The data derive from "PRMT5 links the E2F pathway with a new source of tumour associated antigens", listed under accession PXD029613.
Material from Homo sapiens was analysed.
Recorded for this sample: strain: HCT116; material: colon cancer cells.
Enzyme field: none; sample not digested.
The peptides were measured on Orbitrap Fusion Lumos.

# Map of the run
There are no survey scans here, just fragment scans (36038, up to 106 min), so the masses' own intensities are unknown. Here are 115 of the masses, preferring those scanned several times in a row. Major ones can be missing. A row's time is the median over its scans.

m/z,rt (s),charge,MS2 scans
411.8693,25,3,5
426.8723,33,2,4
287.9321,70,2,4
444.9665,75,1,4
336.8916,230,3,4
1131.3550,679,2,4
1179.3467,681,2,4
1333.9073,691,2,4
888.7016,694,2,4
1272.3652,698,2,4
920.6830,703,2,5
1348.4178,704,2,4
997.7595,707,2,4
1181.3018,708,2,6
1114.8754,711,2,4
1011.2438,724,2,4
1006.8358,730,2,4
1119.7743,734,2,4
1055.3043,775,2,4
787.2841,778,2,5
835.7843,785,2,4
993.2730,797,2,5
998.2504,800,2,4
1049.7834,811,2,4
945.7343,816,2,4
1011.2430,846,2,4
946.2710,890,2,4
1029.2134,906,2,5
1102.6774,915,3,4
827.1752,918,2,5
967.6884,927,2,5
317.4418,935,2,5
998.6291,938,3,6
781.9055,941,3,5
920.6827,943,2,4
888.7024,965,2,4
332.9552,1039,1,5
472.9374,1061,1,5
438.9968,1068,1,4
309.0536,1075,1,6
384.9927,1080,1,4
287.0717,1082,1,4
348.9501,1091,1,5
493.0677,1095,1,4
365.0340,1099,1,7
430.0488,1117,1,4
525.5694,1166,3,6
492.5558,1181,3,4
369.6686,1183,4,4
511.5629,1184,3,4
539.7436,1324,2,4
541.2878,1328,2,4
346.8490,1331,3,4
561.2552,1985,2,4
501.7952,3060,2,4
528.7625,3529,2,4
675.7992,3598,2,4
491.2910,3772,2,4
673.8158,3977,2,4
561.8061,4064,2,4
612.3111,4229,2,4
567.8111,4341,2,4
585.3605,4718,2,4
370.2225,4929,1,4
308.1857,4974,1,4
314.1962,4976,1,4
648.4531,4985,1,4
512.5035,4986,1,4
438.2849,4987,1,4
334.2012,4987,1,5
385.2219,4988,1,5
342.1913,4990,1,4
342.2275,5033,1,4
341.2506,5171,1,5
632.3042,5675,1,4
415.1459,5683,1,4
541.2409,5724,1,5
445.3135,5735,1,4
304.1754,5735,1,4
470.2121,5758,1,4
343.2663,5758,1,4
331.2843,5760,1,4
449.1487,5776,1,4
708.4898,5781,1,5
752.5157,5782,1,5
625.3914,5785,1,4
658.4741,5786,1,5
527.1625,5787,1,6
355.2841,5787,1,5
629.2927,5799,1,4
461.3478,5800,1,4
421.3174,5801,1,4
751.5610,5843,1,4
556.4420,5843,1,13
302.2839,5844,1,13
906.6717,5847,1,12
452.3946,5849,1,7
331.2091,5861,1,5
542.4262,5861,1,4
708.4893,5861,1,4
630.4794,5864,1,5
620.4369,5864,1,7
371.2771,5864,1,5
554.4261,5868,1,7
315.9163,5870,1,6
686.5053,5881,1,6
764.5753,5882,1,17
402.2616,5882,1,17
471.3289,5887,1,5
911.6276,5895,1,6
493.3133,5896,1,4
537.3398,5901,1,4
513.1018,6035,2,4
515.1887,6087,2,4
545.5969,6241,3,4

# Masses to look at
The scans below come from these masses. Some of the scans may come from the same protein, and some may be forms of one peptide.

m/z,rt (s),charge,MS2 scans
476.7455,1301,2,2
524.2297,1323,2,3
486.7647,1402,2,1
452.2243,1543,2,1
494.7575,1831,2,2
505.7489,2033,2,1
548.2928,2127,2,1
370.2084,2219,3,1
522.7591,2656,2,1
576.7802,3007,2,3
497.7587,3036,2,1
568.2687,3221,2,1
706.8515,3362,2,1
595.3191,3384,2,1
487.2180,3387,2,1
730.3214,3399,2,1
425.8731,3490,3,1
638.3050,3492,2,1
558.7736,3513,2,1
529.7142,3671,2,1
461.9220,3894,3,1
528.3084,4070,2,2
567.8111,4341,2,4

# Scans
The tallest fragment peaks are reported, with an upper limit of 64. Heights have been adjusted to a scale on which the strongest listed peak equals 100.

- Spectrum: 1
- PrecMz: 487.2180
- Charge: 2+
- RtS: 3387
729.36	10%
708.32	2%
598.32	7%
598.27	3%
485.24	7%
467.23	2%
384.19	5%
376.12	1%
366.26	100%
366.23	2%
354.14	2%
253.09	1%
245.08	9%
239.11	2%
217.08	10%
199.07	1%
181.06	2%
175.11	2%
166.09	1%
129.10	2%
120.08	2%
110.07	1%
Peak identities: 384.19 (y3), 485.24 (y4), 598.32 (y5), 729.36 (y6), 245.08 (b2), 376.12 (b3), 467.23 (y4-H2O), 217.08 (a2), 354.14 (int THD), 110.07 (Imm-H)
Candidates:
1) DEMLTHDI [very high]
From: EH domain-containing protein 2 (EHD2, Q9NZN4)

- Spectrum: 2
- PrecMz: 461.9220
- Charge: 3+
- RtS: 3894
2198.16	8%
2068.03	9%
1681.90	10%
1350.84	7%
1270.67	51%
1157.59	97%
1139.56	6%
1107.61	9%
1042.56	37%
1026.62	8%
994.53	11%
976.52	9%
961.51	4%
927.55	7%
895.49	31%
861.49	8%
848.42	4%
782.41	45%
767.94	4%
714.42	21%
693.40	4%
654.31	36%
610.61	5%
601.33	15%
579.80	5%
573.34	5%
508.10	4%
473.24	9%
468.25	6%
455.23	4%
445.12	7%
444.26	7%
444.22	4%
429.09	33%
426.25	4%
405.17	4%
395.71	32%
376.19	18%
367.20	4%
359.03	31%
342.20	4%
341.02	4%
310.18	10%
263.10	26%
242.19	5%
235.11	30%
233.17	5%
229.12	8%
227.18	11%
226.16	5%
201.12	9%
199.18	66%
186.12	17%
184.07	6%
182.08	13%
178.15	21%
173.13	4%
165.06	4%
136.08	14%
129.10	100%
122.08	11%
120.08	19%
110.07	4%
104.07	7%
Peak identities: 182.08 (y1), 310.18 (y2), 367.20 (y3), 468.25 (y4), 654.31 (y6), 782.41 (y7), 895.49 (y8), 1042.56 (y9), 1157.59 (y10), 1270.67 (y11), 227.18 (b2), 342.20 (b3), 199.18 (a2), 186.12 (int KG), 201.12 (int LD-CO), 229.12 (int LD), 235.11 (int DF-CO), 242.19 (int LK), 263.10 (int DF), 376.19 (int LDF), 120.08 (Imm-F), 136.08 (Imm-Y)
Candidates:
1) LLDFLKGETGKY [very high]
From: Proto-oncogene tyrosine-protein kinase Src (SRC, P12931)

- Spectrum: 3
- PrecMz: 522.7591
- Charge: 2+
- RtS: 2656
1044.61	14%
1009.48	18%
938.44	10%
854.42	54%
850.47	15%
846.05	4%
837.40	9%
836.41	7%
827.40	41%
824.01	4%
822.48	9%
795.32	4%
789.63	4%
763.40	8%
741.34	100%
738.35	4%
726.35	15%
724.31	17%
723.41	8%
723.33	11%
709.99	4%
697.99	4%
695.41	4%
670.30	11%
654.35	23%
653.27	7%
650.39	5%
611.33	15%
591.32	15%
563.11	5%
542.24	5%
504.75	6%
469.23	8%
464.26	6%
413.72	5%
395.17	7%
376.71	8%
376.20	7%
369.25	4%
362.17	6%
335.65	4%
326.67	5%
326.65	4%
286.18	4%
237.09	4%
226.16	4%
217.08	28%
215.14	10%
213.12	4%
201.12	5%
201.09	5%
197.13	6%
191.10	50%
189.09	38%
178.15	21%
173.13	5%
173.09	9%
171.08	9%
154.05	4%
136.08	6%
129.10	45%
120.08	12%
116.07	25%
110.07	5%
Peak identities: 191.10 (y2), 395.17 (b3), 542.24 (b4), 670.30 (b5), 335.65 (b5(2+)), 741.34 (b6), 854.42 (b7), 173.09 (y2-H2O), 286.18 (y3-H2O), 653.27 (b5-NH3), 326.65 (b5-H2O(2+)), 723.33 (b6-H2O), 724.31 (b6-NH3), 362.17 (b6-H2O(2+)), 836.41 (b7-H2O), 837.40 (b7-NH3), 938.44 (b8-NH3), 469.23 (b8-H2O(2+)), 197.13 (int LT-H2O), 215.14 (int LT), 110.07 (Imm-H), 120.08 (Imm-F)
Candidates:
1) QEHFQALTA [very high]
From: Heat shock factor-binding protein 1-like protein 1 (HSBP1L1, C9JCN9)
Another precursor seems to contribute: SETDFKVM[+15.9949]A/2 at m/z 522.24, with 217.08 (b2), 237.09 (y2), 464.26 (y4), 611.33 (y5), 726.35 (y6), 827.40 (y7)

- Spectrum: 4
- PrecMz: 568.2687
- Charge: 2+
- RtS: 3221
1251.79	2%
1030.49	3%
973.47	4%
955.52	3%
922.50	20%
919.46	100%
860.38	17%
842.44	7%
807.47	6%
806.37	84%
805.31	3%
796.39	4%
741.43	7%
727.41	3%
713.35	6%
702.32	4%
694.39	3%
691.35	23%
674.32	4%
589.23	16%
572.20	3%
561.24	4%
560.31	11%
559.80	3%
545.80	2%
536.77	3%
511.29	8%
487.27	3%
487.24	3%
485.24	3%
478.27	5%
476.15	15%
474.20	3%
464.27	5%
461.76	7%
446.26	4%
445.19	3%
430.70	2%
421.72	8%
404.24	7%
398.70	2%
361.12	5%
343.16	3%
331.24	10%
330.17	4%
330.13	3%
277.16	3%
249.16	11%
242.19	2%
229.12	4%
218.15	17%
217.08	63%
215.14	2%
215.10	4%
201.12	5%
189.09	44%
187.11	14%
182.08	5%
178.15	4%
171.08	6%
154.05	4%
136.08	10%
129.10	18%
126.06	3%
Peak identities: 218.15 (y2), 331.24 (y3), 446.26 (y4), 560.31 (y5), 691.35 (y6), 806.37 (y7), 919.46 (y8), 217.08 (b2), 330.17 (b3), 445.19 (b4), 805.31 (b7), 201.12 (y2-NH3), 674.32 (y6-NH3), 1030.49 (y9-H2O), 189.09 (a2), 229.12 (int ID), 242.19 (int IK), 343.16 (int NDI), 361.12 (int DMN), 474.20 (int IDMN), 476.15 (int DMND)
Candidates:
1) SEIDMNDIKA [very high]
From: Annexin A1 (ANXA1, P04083)
Another precursor seems to contribute: DVDIRKDLY/2 at m/z 568.80, with 182.08 (y1), 215.10 (b2), 330.13 (b3), 694.39 (y5), 727.41 (b6), 807.47 (y6), 842.44 (b7), 922.50 (y7), 955.52 (b8)

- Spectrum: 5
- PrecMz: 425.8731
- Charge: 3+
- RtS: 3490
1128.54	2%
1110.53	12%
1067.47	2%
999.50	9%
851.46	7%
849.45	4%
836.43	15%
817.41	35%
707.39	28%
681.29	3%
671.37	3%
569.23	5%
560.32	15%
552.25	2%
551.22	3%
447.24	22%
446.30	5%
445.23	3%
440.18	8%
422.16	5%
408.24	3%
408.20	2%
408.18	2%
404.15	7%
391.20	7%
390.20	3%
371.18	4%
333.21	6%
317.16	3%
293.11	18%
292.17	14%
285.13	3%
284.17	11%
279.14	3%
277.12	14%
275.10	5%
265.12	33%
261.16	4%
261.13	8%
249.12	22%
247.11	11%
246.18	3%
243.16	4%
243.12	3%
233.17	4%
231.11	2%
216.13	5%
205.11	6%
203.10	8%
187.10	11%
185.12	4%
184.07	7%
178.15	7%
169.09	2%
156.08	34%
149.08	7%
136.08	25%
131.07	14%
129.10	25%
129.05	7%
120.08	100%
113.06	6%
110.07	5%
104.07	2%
Peak identities: 156.08 (y1), 284.17 (y2), 447.24 (y3), 560.32 (y4), 707.39 (y5), 836.43 (y6), 999.50 (y7), 1128.54 (y8), 277.12 (b2), 440.18 (b3), 569.23 (b4), 1110.53 (y8-H2O), 551.22 (b4-H2O), 249.12 (a2), 233.17 (int FI-CO), 261.16 (int FI), 265.12 (int EY-CO), 275.10 (int EY-H2O), 292.17 (int YK), 293.11 (int EY), 390.20 (int EFI), 404.15 (int EYE-H2O), 422.16 (int EYE), 110.07 (Imm-H), 120.08 (Imm-F), 136.08 (Imm-Y)
Candidates:
1) FEYEFIYKH [very high]
From: E3 ubiquitin-protein ligase RNF213 (RNF213, Q63HN8)

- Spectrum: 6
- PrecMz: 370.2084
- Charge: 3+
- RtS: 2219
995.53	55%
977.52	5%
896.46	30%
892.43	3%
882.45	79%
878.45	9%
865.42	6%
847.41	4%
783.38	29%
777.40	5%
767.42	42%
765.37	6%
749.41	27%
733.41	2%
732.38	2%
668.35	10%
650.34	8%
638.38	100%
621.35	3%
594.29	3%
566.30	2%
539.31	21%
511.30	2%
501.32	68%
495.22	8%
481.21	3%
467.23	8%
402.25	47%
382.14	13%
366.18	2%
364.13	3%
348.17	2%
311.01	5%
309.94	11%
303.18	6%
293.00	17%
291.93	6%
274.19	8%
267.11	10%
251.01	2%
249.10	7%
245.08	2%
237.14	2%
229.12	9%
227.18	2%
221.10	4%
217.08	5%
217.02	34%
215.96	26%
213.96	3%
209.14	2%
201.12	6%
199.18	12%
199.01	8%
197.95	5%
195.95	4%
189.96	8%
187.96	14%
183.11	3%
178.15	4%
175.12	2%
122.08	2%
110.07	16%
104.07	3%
Peak identities: 274.19 (y2), 402.25 (y3), 501.32 (y4), 638.38 (y5), 767.42 (y6), 882.45 (y7), 995.53 (y8), 227.18 (b2), 621.35 (y5-NH3), 749.41 (y6-H2O), 865.42 (y7-NH3), 977.52 (y8-H2O), 199.18 (a2), 201.12 (int LD-CO), 209.14 (int HV-CO), 217.08 (int DE-CO), 229.12 (int LD), 237.14 (int HV), 245.08 (int DE), 249.10 (int EH-H2O), 267.11 (int EH), 348.17 (int EHV-H2O), 364.13 (int DEH-H2O), 366.18 (int EHV), 382.14 (int DEH), 481.21 (int DEHV), 495.22 (int LDEH), 110.07 (Imm-H)
Candidates:
1) ILDEHVQRV [very high]
From: Axin-1 (AXIN1, O15169)

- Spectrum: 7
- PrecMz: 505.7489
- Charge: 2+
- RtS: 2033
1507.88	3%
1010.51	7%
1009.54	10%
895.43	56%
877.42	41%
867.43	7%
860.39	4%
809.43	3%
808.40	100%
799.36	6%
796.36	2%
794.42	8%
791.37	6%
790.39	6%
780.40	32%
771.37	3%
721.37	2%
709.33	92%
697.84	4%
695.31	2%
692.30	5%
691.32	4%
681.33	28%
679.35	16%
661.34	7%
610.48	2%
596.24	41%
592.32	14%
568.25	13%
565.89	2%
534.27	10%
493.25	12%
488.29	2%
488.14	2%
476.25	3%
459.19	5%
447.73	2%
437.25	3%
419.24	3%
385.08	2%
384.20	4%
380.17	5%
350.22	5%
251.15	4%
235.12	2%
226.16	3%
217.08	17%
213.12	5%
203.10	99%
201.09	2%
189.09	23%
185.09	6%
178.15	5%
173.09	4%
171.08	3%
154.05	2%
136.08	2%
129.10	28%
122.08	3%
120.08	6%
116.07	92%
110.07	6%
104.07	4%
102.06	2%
Peak identities: 116.07 (y1), 203.10 (y2), 794.42 (y7), 217.08 (b2), 459.19 (b4), 596.24 (b5), 709.33 (b6), 808.40 (b7), 895.43 (b8), 185.09 (y2-H2O), 691.32 (b6-H2O), 692.30 (b6-NH3), 790.39 (b7-H2O), 791.37 (b7-NH3), 877.42 (b8-H2O), 189.09 (a2), 568.25 (a5), 681.33 (a6), 780.40 (a7), 867.43 (a8), 251.15 (int HL), 350.22 (int HLV), 380.17 (int NQH), 437.25 (int HLVS), 493.25 (int NQHL), 102.06 (Imm-E), 110.07 (Imm-H)
Candidates:
1) SENQHLVSP [very high]
From: Casein kinase II subunit alpha (CSNK2A1, P68400) (or a close relative)

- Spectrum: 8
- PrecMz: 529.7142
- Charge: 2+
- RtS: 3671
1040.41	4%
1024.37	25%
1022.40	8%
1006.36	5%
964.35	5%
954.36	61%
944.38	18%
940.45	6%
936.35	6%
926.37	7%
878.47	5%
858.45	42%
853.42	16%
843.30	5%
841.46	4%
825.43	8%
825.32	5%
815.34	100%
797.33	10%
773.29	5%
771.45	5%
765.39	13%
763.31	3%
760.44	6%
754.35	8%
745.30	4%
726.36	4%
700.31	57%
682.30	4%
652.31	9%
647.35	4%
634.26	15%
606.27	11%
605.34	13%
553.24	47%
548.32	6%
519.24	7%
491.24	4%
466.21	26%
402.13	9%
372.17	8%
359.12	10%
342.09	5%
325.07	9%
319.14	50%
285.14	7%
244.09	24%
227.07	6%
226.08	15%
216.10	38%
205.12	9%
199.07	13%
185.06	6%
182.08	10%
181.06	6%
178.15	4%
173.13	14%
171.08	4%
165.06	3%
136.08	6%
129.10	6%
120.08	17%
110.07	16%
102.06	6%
Peak identities: 182.08 (y1), 319.14 (y2), 466.21 (y3), 553.24 (y4), 700.31 (y5), 815.34 (y6), 944.38 (y7), 244.09 (b2), 359.12 (b3), 682.30 (y5-H2O), 797.33 (y6-H2O), 926.37 (y7-H2O), 226.08 (b2-H2O), 227.07 (b2-NH3), 342.09 (b3-NH3), 216.10 (a2), 285.14 (int FH), 372.17 (int SFH), 519.24 (int FSFH), 102.06 (Imm-E), 110.07 (Imm-H), 120.08 (Imm-F), 136.08 (Imm-Y)
Candidates:
1) NEDFSFHY [very high]
From: Translation initiation factor eIF2B subunit beta (EIF2B2, P49770)

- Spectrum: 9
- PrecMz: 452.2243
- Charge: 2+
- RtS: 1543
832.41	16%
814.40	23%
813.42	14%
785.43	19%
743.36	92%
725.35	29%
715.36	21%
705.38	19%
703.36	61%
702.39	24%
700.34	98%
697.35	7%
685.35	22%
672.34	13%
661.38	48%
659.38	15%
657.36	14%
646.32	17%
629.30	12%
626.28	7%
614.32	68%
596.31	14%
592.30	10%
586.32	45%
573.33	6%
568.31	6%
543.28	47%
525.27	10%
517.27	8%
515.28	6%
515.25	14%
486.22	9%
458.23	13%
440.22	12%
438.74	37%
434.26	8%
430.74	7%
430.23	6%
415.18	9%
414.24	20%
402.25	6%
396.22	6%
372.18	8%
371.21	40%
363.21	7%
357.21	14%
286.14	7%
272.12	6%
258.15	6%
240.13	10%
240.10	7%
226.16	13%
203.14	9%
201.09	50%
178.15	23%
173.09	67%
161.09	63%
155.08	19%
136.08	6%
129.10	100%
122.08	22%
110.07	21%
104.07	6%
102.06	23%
Peak identities: 161.09 (y2), 258.15 (b2), 614.32 (b5), 743.36 (b6), 372.18 (b6(2+)), 814.40 (b7), 272.12 (y3-H2O), 240.13 (b2-H2O), 596.31 (b5-H2O), 725.35 (b6-H2O), 102.06 (a1), 586.32 (a5), 715.36 (a6), 486.22 (int DQIE)
Candidates:
1) EKDQIEAA [low]
2) EAVSQVEAA [very low]
More than one peptide fits the precursor and some of the fragments.

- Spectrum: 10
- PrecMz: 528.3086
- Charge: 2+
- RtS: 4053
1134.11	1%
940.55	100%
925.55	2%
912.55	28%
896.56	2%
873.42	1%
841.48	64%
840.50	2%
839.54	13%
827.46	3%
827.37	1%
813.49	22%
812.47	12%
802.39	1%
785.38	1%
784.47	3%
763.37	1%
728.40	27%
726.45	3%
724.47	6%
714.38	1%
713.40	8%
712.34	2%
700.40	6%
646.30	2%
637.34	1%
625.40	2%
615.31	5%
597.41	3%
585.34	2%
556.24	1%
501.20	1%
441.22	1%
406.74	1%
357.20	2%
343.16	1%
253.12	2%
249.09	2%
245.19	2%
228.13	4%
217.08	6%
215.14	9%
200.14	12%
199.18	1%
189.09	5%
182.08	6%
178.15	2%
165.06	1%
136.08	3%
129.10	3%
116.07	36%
Peak identities: 116.07 (y1), 215.14 (y2), 597.41 (y5), 726.45 (y6), 839.54 (y7), 217.08 (b2), 615.31 (b5), 728.40 (b6), 841.48 (b7), 940.55 (b8), 189.09 (a2), 700.40 (a6), 813.49 (a7), 912.55 (a8)
Candidates:
1) SELERLIVP [very high]
From: Transcription factor JunB (JUNB, P17275)

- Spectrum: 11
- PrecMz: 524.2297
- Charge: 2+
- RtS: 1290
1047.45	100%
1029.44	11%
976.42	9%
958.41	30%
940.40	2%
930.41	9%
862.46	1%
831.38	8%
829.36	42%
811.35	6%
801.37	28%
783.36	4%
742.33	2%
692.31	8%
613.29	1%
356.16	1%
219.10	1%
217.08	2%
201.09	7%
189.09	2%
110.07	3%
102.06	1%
Peak identities: 219.10 (y2), 356.16 (y3), 831.38 (y7), 217.08 (b2), 692.31 (b6), 829.36 (b7), 958.41 (b8), 201.09 (y2-H2O), 811.35 (b7-H2O), 940.40 (b8-H2O), 189.09 (a2), 801.37 (a7), 930.41 (a8), 1047.45 (p), 102.06 (Imm-E), 110.07 (Imm-H)
Candidates:
1) SEMRTSHEA [very high]
From: Lethal(3)malignant brain tumor-like protein 3 (L3MBTL3, Q96JM7)

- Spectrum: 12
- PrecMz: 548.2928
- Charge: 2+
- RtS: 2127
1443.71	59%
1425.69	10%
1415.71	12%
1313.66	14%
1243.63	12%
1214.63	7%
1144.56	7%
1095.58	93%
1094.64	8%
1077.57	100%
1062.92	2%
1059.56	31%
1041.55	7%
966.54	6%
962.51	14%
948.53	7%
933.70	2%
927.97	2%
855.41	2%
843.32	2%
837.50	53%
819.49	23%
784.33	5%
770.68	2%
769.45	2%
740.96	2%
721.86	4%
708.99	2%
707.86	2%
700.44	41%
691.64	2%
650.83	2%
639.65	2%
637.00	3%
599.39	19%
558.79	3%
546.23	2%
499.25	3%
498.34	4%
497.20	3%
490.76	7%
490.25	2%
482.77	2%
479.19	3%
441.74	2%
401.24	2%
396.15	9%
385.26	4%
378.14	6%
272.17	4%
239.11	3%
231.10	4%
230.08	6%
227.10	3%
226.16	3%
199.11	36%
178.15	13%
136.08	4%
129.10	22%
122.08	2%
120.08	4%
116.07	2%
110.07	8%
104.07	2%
Peak identities: 116.07 (y1), 272.17 (y2), 385.26 (y3), 498.34 (y4), 599.39 (y5), 700.44 (y6), 837.50 (y7), 966.54 (y8), 396.15 (b3), 497.20 (b4), 490.76 (b8(2+)), 819.49 (y7-H2O), 948.53 (y8-H2O), 378.14 (b3-H2O), 479.19 (b4-H2O), 962.51 (b8-H2O), 231.10 (a2), 1095.58 (p), 110.07 (Imm-H)
Candidates:
1) EEHTTILRP [very high]
From: Dual specificity protein phosphatase CDC14A (CDC14A, Q9UNH5)

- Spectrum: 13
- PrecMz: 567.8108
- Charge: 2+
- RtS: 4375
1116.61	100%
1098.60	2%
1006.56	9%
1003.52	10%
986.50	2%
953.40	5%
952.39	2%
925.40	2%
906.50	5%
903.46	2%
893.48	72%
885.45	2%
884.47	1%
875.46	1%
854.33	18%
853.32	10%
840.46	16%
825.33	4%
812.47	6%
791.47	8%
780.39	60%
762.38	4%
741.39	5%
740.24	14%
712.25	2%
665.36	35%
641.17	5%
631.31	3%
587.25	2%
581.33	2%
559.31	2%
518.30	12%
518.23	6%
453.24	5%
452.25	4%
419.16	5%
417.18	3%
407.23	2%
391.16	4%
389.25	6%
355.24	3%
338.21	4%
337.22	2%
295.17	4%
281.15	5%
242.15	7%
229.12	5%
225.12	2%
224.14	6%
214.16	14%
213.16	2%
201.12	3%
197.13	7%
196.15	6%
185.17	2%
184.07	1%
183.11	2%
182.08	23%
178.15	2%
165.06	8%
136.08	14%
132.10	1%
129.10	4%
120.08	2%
Peak identities: 132.10 (y1), 389.25 (y3), 518.30 (y4), 665.36 (y5), 780.39 (y6), 893.48 (y7), 1006.56 (y8), 242.15 (b2), 355.24 (b3), 1003.52 (b8), 762.38 (y6-H2O), 875.46 (y7-H2O), 224.14 (b2-H2O), 225.12 (b2-NH3), 337.22 (b3-H2O), 338.21 (b3-NH3), 452.25 (b4-H2O), 453.24 (b4-NH3), 884.47 (b7-H2O), 885.45 (b7-NH3), 986.50 (b8-NH3), 214.16 (a2), 201.12 (int LD-CO), 229.12 (int LD), 120.08 (Imm-F)
Candidates:
1) QLLDFERTL [very high]
From: Dual specificity protein phosphatase 6 (DUSP6, Q16828) (or a close relative)

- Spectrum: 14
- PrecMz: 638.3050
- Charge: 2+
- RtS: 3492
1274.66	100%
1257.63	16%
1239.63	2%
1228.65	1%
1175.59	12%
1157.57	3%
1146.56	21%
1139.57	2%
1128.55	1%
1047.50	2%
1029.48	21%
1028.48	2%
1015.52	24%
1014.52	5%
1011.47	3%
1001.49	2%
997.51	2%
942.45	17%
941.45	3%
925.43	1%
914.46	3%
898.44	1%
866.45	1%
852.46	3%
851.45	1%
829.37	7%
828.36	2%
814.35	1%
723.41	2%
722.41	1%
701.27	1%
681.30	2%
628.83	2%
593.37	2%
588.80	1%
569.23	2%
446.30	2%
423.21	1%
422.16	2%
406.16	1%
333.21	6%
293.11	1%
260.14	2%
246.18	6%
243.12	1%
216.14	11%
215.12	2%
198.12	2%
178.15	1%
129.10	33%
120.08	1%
Peak identities: 1128.55 (y8), 569.23 (b4), 829.37 (b6), 120.08 (Imm-F)
Candidates:
1) FEYEFIYKH [low]
From: E3 ubiquitin-protein ligase RNF213 (RNF213, Q63HN8), if the peptide is right
Another precursor seems to contribute: KMYEEFLSKV/2 at m/z 637.33, with 246.18 (y2), 260.14 (b2), 333.21 (y3), 423.21 (b3), 446.30 (y4), 593.37 (y5), 722.41 (y6), 828.36 (b6), 851.45 (y7), 941.45 (b7), 1014.52 (y8), 1028.48 (b8)

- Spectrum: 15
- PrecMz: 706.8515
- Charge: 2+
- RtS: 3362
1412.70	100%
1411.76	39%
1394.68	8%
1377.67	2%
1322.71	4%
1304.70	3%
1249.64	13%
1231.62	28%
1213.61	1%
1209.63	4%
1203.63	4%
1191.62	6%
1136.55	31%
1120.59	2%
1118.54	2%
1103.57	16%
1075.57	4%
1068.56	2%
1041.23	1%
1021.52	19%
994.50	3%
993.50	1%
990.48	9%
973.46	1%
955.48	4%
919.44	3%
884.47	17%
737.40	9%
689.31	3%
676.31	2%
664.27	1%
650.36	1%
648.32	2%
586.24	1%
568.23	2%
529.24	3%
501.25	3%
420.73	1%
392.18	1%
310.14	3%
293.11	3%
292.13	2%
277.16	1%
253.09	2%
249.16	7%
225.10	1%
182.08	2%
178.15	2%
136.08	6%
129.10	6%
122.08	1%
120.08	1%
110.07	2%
Peak identities: 182.08 (y1), 310.14 (y2), 650.36 (y5), 737.40 (y6), 884.47 (y7), 1021.52 (y8), 1136.55 (y9), 1249.64 (y10), 277.16 (b2), 392.18 (b3), 529.24 (b4), 676.31 (b5), 919.44 (b7), 990.48 (b8), 1103.57 (b9), 1231.62 (b10), 292.13 (y2-H2O), 293.11 (y2-NH3), 1118.54 (y9-H2O), 973.46 (b8-NH3), 1213.61 (b10-H2O), 249.16 (a2), 501.25 (a4), 648.32 (a5), 1075.57 (a9), 1203.63 (a10), 1412.70 (p), 225.10 (int DH-CO), 253.09 (int DH), 110.07 (Imm-H), 120.08 (Imm-F), 136.08 (Imm-Y)
Candidates:
1) YLDHFSRALQY [very high]
From: Inactive hydroxysteroid dehydrogenase-like protein 1 (HSDL1, Q3SXM5)

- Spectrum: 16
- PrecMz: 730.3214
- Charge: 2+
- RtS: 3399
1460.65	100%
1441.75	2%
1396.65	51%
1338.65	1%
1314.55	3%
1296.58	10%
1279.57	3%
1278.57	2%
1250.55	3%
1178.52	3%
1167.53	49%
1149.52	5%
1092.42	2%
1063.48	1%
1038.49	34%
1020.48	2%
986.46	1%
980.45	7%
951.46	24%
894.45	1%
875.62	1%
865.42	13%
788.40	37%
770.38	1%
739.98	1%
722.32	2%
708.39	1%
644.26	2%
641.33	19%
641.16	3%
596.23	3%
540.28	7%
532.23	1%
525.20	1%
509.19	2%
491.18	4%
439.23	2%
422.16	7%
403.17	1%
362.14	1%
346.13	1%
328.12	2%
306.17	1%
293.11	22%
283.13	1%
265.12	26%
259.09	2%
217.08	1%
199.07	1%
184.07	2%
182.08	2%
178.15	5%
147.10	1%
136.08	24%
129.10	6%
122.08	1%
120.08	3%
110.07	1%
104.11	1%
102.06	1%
Peak identities: 182.08 (y1), 283.13 (y2), 439.23 (y3), 540.28 (y4), 641.33 (y5), 788.40 (y6), 951.46 (y7), 1038.49 (y8), 1167.53 (y9), 1296.58 (y10), 293.11 (b2), 422.16 (b3), 509.19 (b4), 1278.57 (b10), 770.38 (y6-H2O), 1020.48 (y8-H2O), 1149.52 (y9-H2O), 491.18 (b4-H2O), 265.12 (a2), 199.07 (int ES-H2O), 217.08 (int ES), 259.09 (int EE), 328.12 (int EES-H2O), 346.13 (int EES), 102.06 (Imm-E), 120.08 (Imm-F), 136.08 (Imm-Y)
Candidates:
1) YEESYFTTRTY [very high]
From: Emerin (EMD, P50402)

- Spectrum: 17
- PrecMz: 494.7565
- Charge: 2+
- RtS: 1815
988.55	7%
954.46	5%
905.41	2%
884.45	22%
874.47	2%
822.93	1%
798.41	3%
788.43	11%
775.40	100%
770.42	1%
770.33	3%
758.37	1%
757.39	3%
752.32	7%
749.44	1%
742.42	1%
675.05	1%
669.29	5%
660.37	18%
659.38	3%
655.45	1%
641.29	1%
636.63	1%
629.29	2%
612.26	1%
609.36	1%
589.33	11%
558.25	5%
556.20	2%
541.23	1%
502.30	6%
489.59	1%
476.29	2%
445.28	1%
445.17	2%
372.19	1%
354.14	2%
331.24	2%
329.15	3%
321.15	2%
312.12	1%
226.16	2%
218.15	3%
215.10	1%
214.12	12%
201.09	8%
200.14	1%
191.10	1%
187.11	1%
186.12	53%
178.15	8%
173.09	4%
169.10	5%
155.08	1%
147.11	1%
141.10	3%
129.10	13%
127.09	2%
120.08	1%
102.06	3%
Peak identities: 147.11 (y1), 218.15 (y2), 331.24 (y3), 445.28 (y4), 502.30 (y5), 589.33 (y6), 660.37 (y7), 775.40 (y8), 874.47 (y9), 214.12 (b2), 329.15 (b3), 129.10 (y1-H2O), 200.14 (y2-H2O), 757.39 (y8-H2O), 758.37 (y8-NH3), 312.12 (b3-NH3), 186.12 (a2), 187.11 (int VD-CO), 215.10 (int VD), 372.19 (int SGNL)
Candidates:
1) NVDASGNLAK [very high]
From: Methionine adenosyltransferase 2 subunit beta (MAT2B, Q9NZL9)
Another precursor seems to contribute: SEHSDLTEA/2 at m/z 494.71, with 354.14 (b3), 556.20 (b5), 669.29 (b6), 770.33 (b7)

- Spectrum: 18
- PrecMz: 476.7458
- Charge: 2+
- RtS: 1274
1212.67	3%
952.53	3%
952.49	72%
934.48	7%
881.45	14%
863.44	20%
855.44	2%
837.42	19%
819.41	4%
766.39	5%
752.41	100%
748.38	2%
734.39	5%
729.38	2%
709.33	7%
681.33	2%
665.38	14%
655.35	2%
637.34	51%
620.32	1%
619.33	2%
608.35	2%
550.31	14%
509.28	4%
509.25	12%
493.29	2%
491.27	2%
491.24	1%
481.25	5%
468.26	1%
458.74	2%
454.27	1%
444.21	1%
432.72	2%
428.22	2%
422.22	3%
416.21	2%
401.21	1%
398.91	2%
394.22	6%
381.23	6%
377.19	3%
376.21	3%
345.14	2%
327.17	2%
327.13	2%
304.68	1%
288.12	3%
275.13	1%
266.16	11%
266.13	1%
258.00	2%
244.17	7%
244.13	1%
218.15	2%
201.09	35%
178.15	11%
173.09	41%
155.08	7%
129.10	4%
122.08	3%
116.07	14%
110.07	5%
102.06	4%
Peak identities: 116.07 (y1), 244.17 (y2), 381.23 (y3), 509.28 (y4), 608.35 (y5), 304.68 (y5(2+)), 665.38 (y6), 752.41 (y7), 881.45 (y8), 201.09 (b2), 288.12 (b3), 345.14 (b4), 444.21 (b5), 709.33 (b7), 837.42 (b8), 491.27 (y4-H2O), 734.39 (y7-H2O), 863.44 (y8-H2O), 327.13 (b4-H2O), 819.41 (b8-H2O), 173.09 (a2), 416.21 (a5), 681.33 (a7), 952.49 (p), 244.13 (int SGV), 266.13 (int QH), 266.16 (int HK), 394.22 (int QHK), 422.22 (int GVQH), 493.29 (int VQHK), 102.06 (Imm-E), 110.07 (Imm-H)
Candidates:
1) AESGVQHKP [very high]
From: Ras-related protein Rab-14 (RAB14, P61106)

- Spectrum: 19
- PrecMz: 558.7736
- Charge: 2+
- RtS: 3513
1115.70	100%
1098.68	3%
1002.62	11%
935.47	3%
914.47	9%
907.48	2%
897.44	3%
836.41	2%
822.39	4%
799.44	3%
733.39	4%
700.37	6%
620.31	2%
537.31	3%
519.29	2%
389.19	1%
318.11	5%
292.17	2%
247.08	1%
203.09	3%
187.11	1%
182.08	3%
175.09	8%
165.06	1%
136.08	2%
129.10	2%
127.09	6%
Peak identities: 182.08 (y1), 537.31 (y4), 700.37 (y5), 799.44 (y6), 914.47 (y7), 203.09 (b2), 318.11 (b3), 822.39 (b7), 935.47 (b8), 519.29 (y4-H2O), 897.44 (y7-NH3), 175.09 (a2), 907.48 (a8), 136.08 (Imm-Y)
Candidates:
1) AMDVYKNLY [very high]
From: Eukaryotic translation initiation factor 3 subunit E (EIF3E, P60228)

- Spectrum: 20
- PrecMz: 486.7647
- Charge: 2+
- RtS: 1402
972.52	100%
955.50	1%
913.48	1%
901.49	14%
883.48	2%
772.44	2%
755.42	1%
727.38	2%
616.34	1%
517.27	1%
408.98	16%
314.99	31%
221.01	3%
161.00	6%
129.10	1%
Peak identities: 517.27 (y5), 616.34 (y6), 772.44 (y7), 901.49 (y8), 727.38 (b7), 883.48 (b8), 755.42 (y7-NH3), 972.52 (p)
Candidates:
1) AERVAAERA [high]
From: ATP-dependent DNA/RNA helicase DHX36 (DHX36, Q9H2U1)

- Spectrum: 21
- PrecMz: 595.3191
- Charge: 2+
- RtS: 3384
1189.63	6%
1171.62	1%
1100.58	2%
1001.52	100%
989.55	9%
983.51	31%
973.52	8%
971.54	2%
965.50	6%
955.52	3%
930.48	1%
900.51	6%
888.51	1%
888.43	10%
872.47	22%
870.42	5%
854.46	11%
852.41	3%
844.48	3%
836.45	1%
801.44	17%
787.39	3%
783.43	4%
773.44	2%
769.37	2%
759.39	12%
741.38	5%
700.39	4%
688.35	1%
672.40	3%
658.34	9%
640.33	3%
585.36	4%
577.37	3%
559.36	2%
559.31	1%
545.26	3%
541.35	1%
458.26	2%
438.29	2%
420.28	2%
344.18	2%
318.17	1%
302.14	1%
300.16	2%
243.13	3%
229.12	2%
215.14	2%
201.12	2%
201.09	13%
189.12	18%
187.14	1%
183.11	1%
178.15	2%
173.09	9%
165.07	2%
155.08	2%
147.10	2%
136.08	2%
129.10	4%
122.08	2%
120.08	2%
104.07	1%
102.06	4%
Peak identities: 189.12 (y2), 318.17 (y3), 888.51 (y8), 989.55 (y9), 201.09 (b2), 302.14 (b3), 545.26 (b5), 658.34 (b6), 759.39 (b7), 872.47 (b8), 1001.52 (b9), 1100.58 (b10), 300.16 (y3-H2O), 971.54 (y9-H2O), 640.33 (b6-H2O), 741.38 (b7-H2O), 854.46 (b8-H2O), 983.51 (b9-H2O), 173.09 (a2), 844.48 (a8), 973.52 (a9), 1189.63 (p), 187.14 (int IT-CO), 201.12 (int EV-CO), 215.14 (int IT), 229.12 (int EV), 243.13 (int LE), 344.18 (int TLE), 458.26 (int TDKI), 102.06 (Imm-E)
Candidates:
1) AETDKITLEVA [very high]
From: V-type proton ATPase catalytic subunit A (ATP6V1A, P38606)

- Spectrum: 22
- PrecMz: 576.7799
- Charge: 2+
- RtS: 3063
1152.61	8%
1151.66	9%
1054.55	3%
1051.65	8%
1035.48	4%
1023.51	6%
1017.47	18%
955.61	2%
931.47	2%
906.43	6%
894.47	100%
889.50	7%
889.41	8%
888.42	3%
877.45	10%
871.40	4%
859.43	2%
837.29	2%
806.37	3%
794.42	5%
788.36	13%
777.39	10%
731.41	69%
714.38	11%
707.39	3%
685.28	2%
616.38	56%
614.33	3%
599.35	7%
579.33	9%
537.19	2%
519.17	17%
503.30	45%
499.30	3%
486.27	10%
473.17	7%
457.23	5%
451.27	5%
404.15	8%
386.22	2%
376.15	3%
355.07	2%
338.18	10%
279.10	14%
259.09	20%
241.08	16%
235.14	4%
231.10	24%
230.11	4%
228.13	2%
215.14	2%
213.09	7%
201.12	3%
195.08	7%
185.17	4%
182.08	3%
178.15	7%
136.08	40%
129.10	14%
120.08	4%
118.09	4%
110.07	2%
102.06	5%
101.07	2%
Peak identities: 118.09 (y1), 503.30 (y4), 616.38 (y5), 731.41 (y6), 894.47 (y7), 1023.51 (y8), 259.09 (b2), 537.19 (b4), 806.37 (b6), 1035.48 (b8), 228.13 (y2-H2O), 486.27 (y4-NH3), 599.35 (y5-NH3), 714.38 (y6-NH3), 877.45 (y7-NH3), 241.08 (b2-H2O), 404.15 (b3-H2O), 519.17 (b4-H2O), 788.36 (b6-H2O), 889.41 (b7-H2O), 1017.47 (b8-H2O), 102.06 (a1), 231.10 (a2), 230.11 (int TQ), 279.10 (int YD), 386.22 (int RTQ), 499.30 (int IRTQ), 101.07 (Imm-Q), 136.08 (Imm-Y)
Candidates:
1) EEYDIRTQV [very high]
From: Tripartite motif-containing protein 16 (TRIM16, O95361) (or a close relative)

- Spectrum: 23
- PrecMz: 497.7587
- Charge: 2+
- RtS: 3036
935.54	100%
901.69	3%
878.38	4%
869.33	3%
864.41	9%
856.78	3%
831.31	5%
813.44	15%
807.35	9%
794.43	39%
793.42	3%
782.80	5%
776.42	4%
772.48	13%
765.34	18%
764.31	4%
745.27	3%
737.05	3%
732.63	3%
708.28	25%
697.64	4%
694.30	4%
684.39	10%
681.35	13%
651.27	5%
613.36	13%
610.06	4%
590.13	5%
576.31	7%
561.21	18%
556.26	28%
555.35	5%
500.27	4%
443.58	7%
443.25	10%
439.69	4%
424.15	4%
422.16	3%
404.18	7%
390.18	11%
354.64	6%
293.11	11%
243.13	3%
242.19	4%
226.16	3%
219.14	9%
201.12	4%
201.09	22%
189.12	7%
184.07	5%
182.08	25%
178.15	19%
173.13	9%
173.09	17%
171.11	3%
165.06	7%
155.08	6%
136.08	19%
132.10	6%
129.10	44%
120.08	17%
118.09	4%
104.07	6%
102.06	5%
Peak identities: 182.08 (y1), 681.35 (y6), 794.43 (y7), 201.09 (b2), 500.27 (b5), 684.39 (b7), 813.44 (b8), 293.11 (y2-H2O), 776.42 (y7-H2O), 173.09 (a2), 102.06 (Imm-E), 136.08 (Imm-Y)
Candidates:
1) AEIVSALEY [high]
From: RAC-beta serine/threonine-protein kinase (AKT2, P31751) (or a close relative)

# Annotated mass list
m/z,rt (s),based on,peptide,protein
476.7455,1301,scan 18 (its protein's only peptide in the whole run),AESGVQHKP,RAB14 (rests on one peptide)
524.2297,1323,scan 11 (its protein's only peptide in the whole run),SEMRTSHEA,L3MBTL3 (rests on one peptide)
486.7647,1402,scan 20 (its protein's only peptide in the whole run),AERVAAERA,DHX36 (rests on one peptide)
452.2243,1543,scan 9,EKDQIEAA (uncertain),-
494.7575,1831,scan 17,NVDASGNLAK,MAT2B
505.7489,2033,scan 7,SENQHLVSP,CSNK2A1 (or a close relative)
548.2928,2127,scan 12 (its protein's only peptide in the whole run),EEHTTILRP,CDC14A (rests on one peptide)
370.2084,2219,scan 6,ILDEHVQRV,AXIN1
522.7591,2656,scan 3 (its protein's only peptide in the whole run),QEHFQALTA,HSBP1L1 (rests on one peptide)
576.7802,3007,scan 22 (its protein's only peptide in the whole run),EEYDIRTQV,TRIM16 (or a close relative) (rests on one peptide)
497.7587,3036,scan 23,AEIVSALEY,AKT2 (or a close relative)
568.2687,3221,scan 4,SEIDMNDIKA,ANXA1
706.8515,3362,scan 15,YLDHFSRALQY,HSDL1
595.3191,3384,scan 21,AETDKITLEVA,ATP6V1A
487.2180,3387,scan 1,DEMLTHDI,EHD2
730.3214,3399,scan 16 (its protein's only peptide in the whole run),YEESYFTTRTY,EMD (rests on one peptide)
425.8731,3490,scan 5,FEYEFIYKH,RNF213
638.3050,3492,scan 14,FEYEFIYKH (uncertain),"RNF213, if the peptide is right"
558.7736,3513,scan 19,AMDVYKNLY,EIF3E
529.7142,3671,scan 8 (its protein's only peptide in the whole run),NEDFSFHY,EIF2B2 (rests on one peptide)
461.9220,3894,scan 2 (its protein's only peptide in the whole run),LLDFLKGETGKY,SRC (rests on one peptide)
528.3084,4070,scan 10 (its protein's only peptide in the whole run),SELERLIVP,JUNB (rests on one peptide)
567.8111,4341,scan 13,QLLDFERTL,DUSP6 (or a close relative)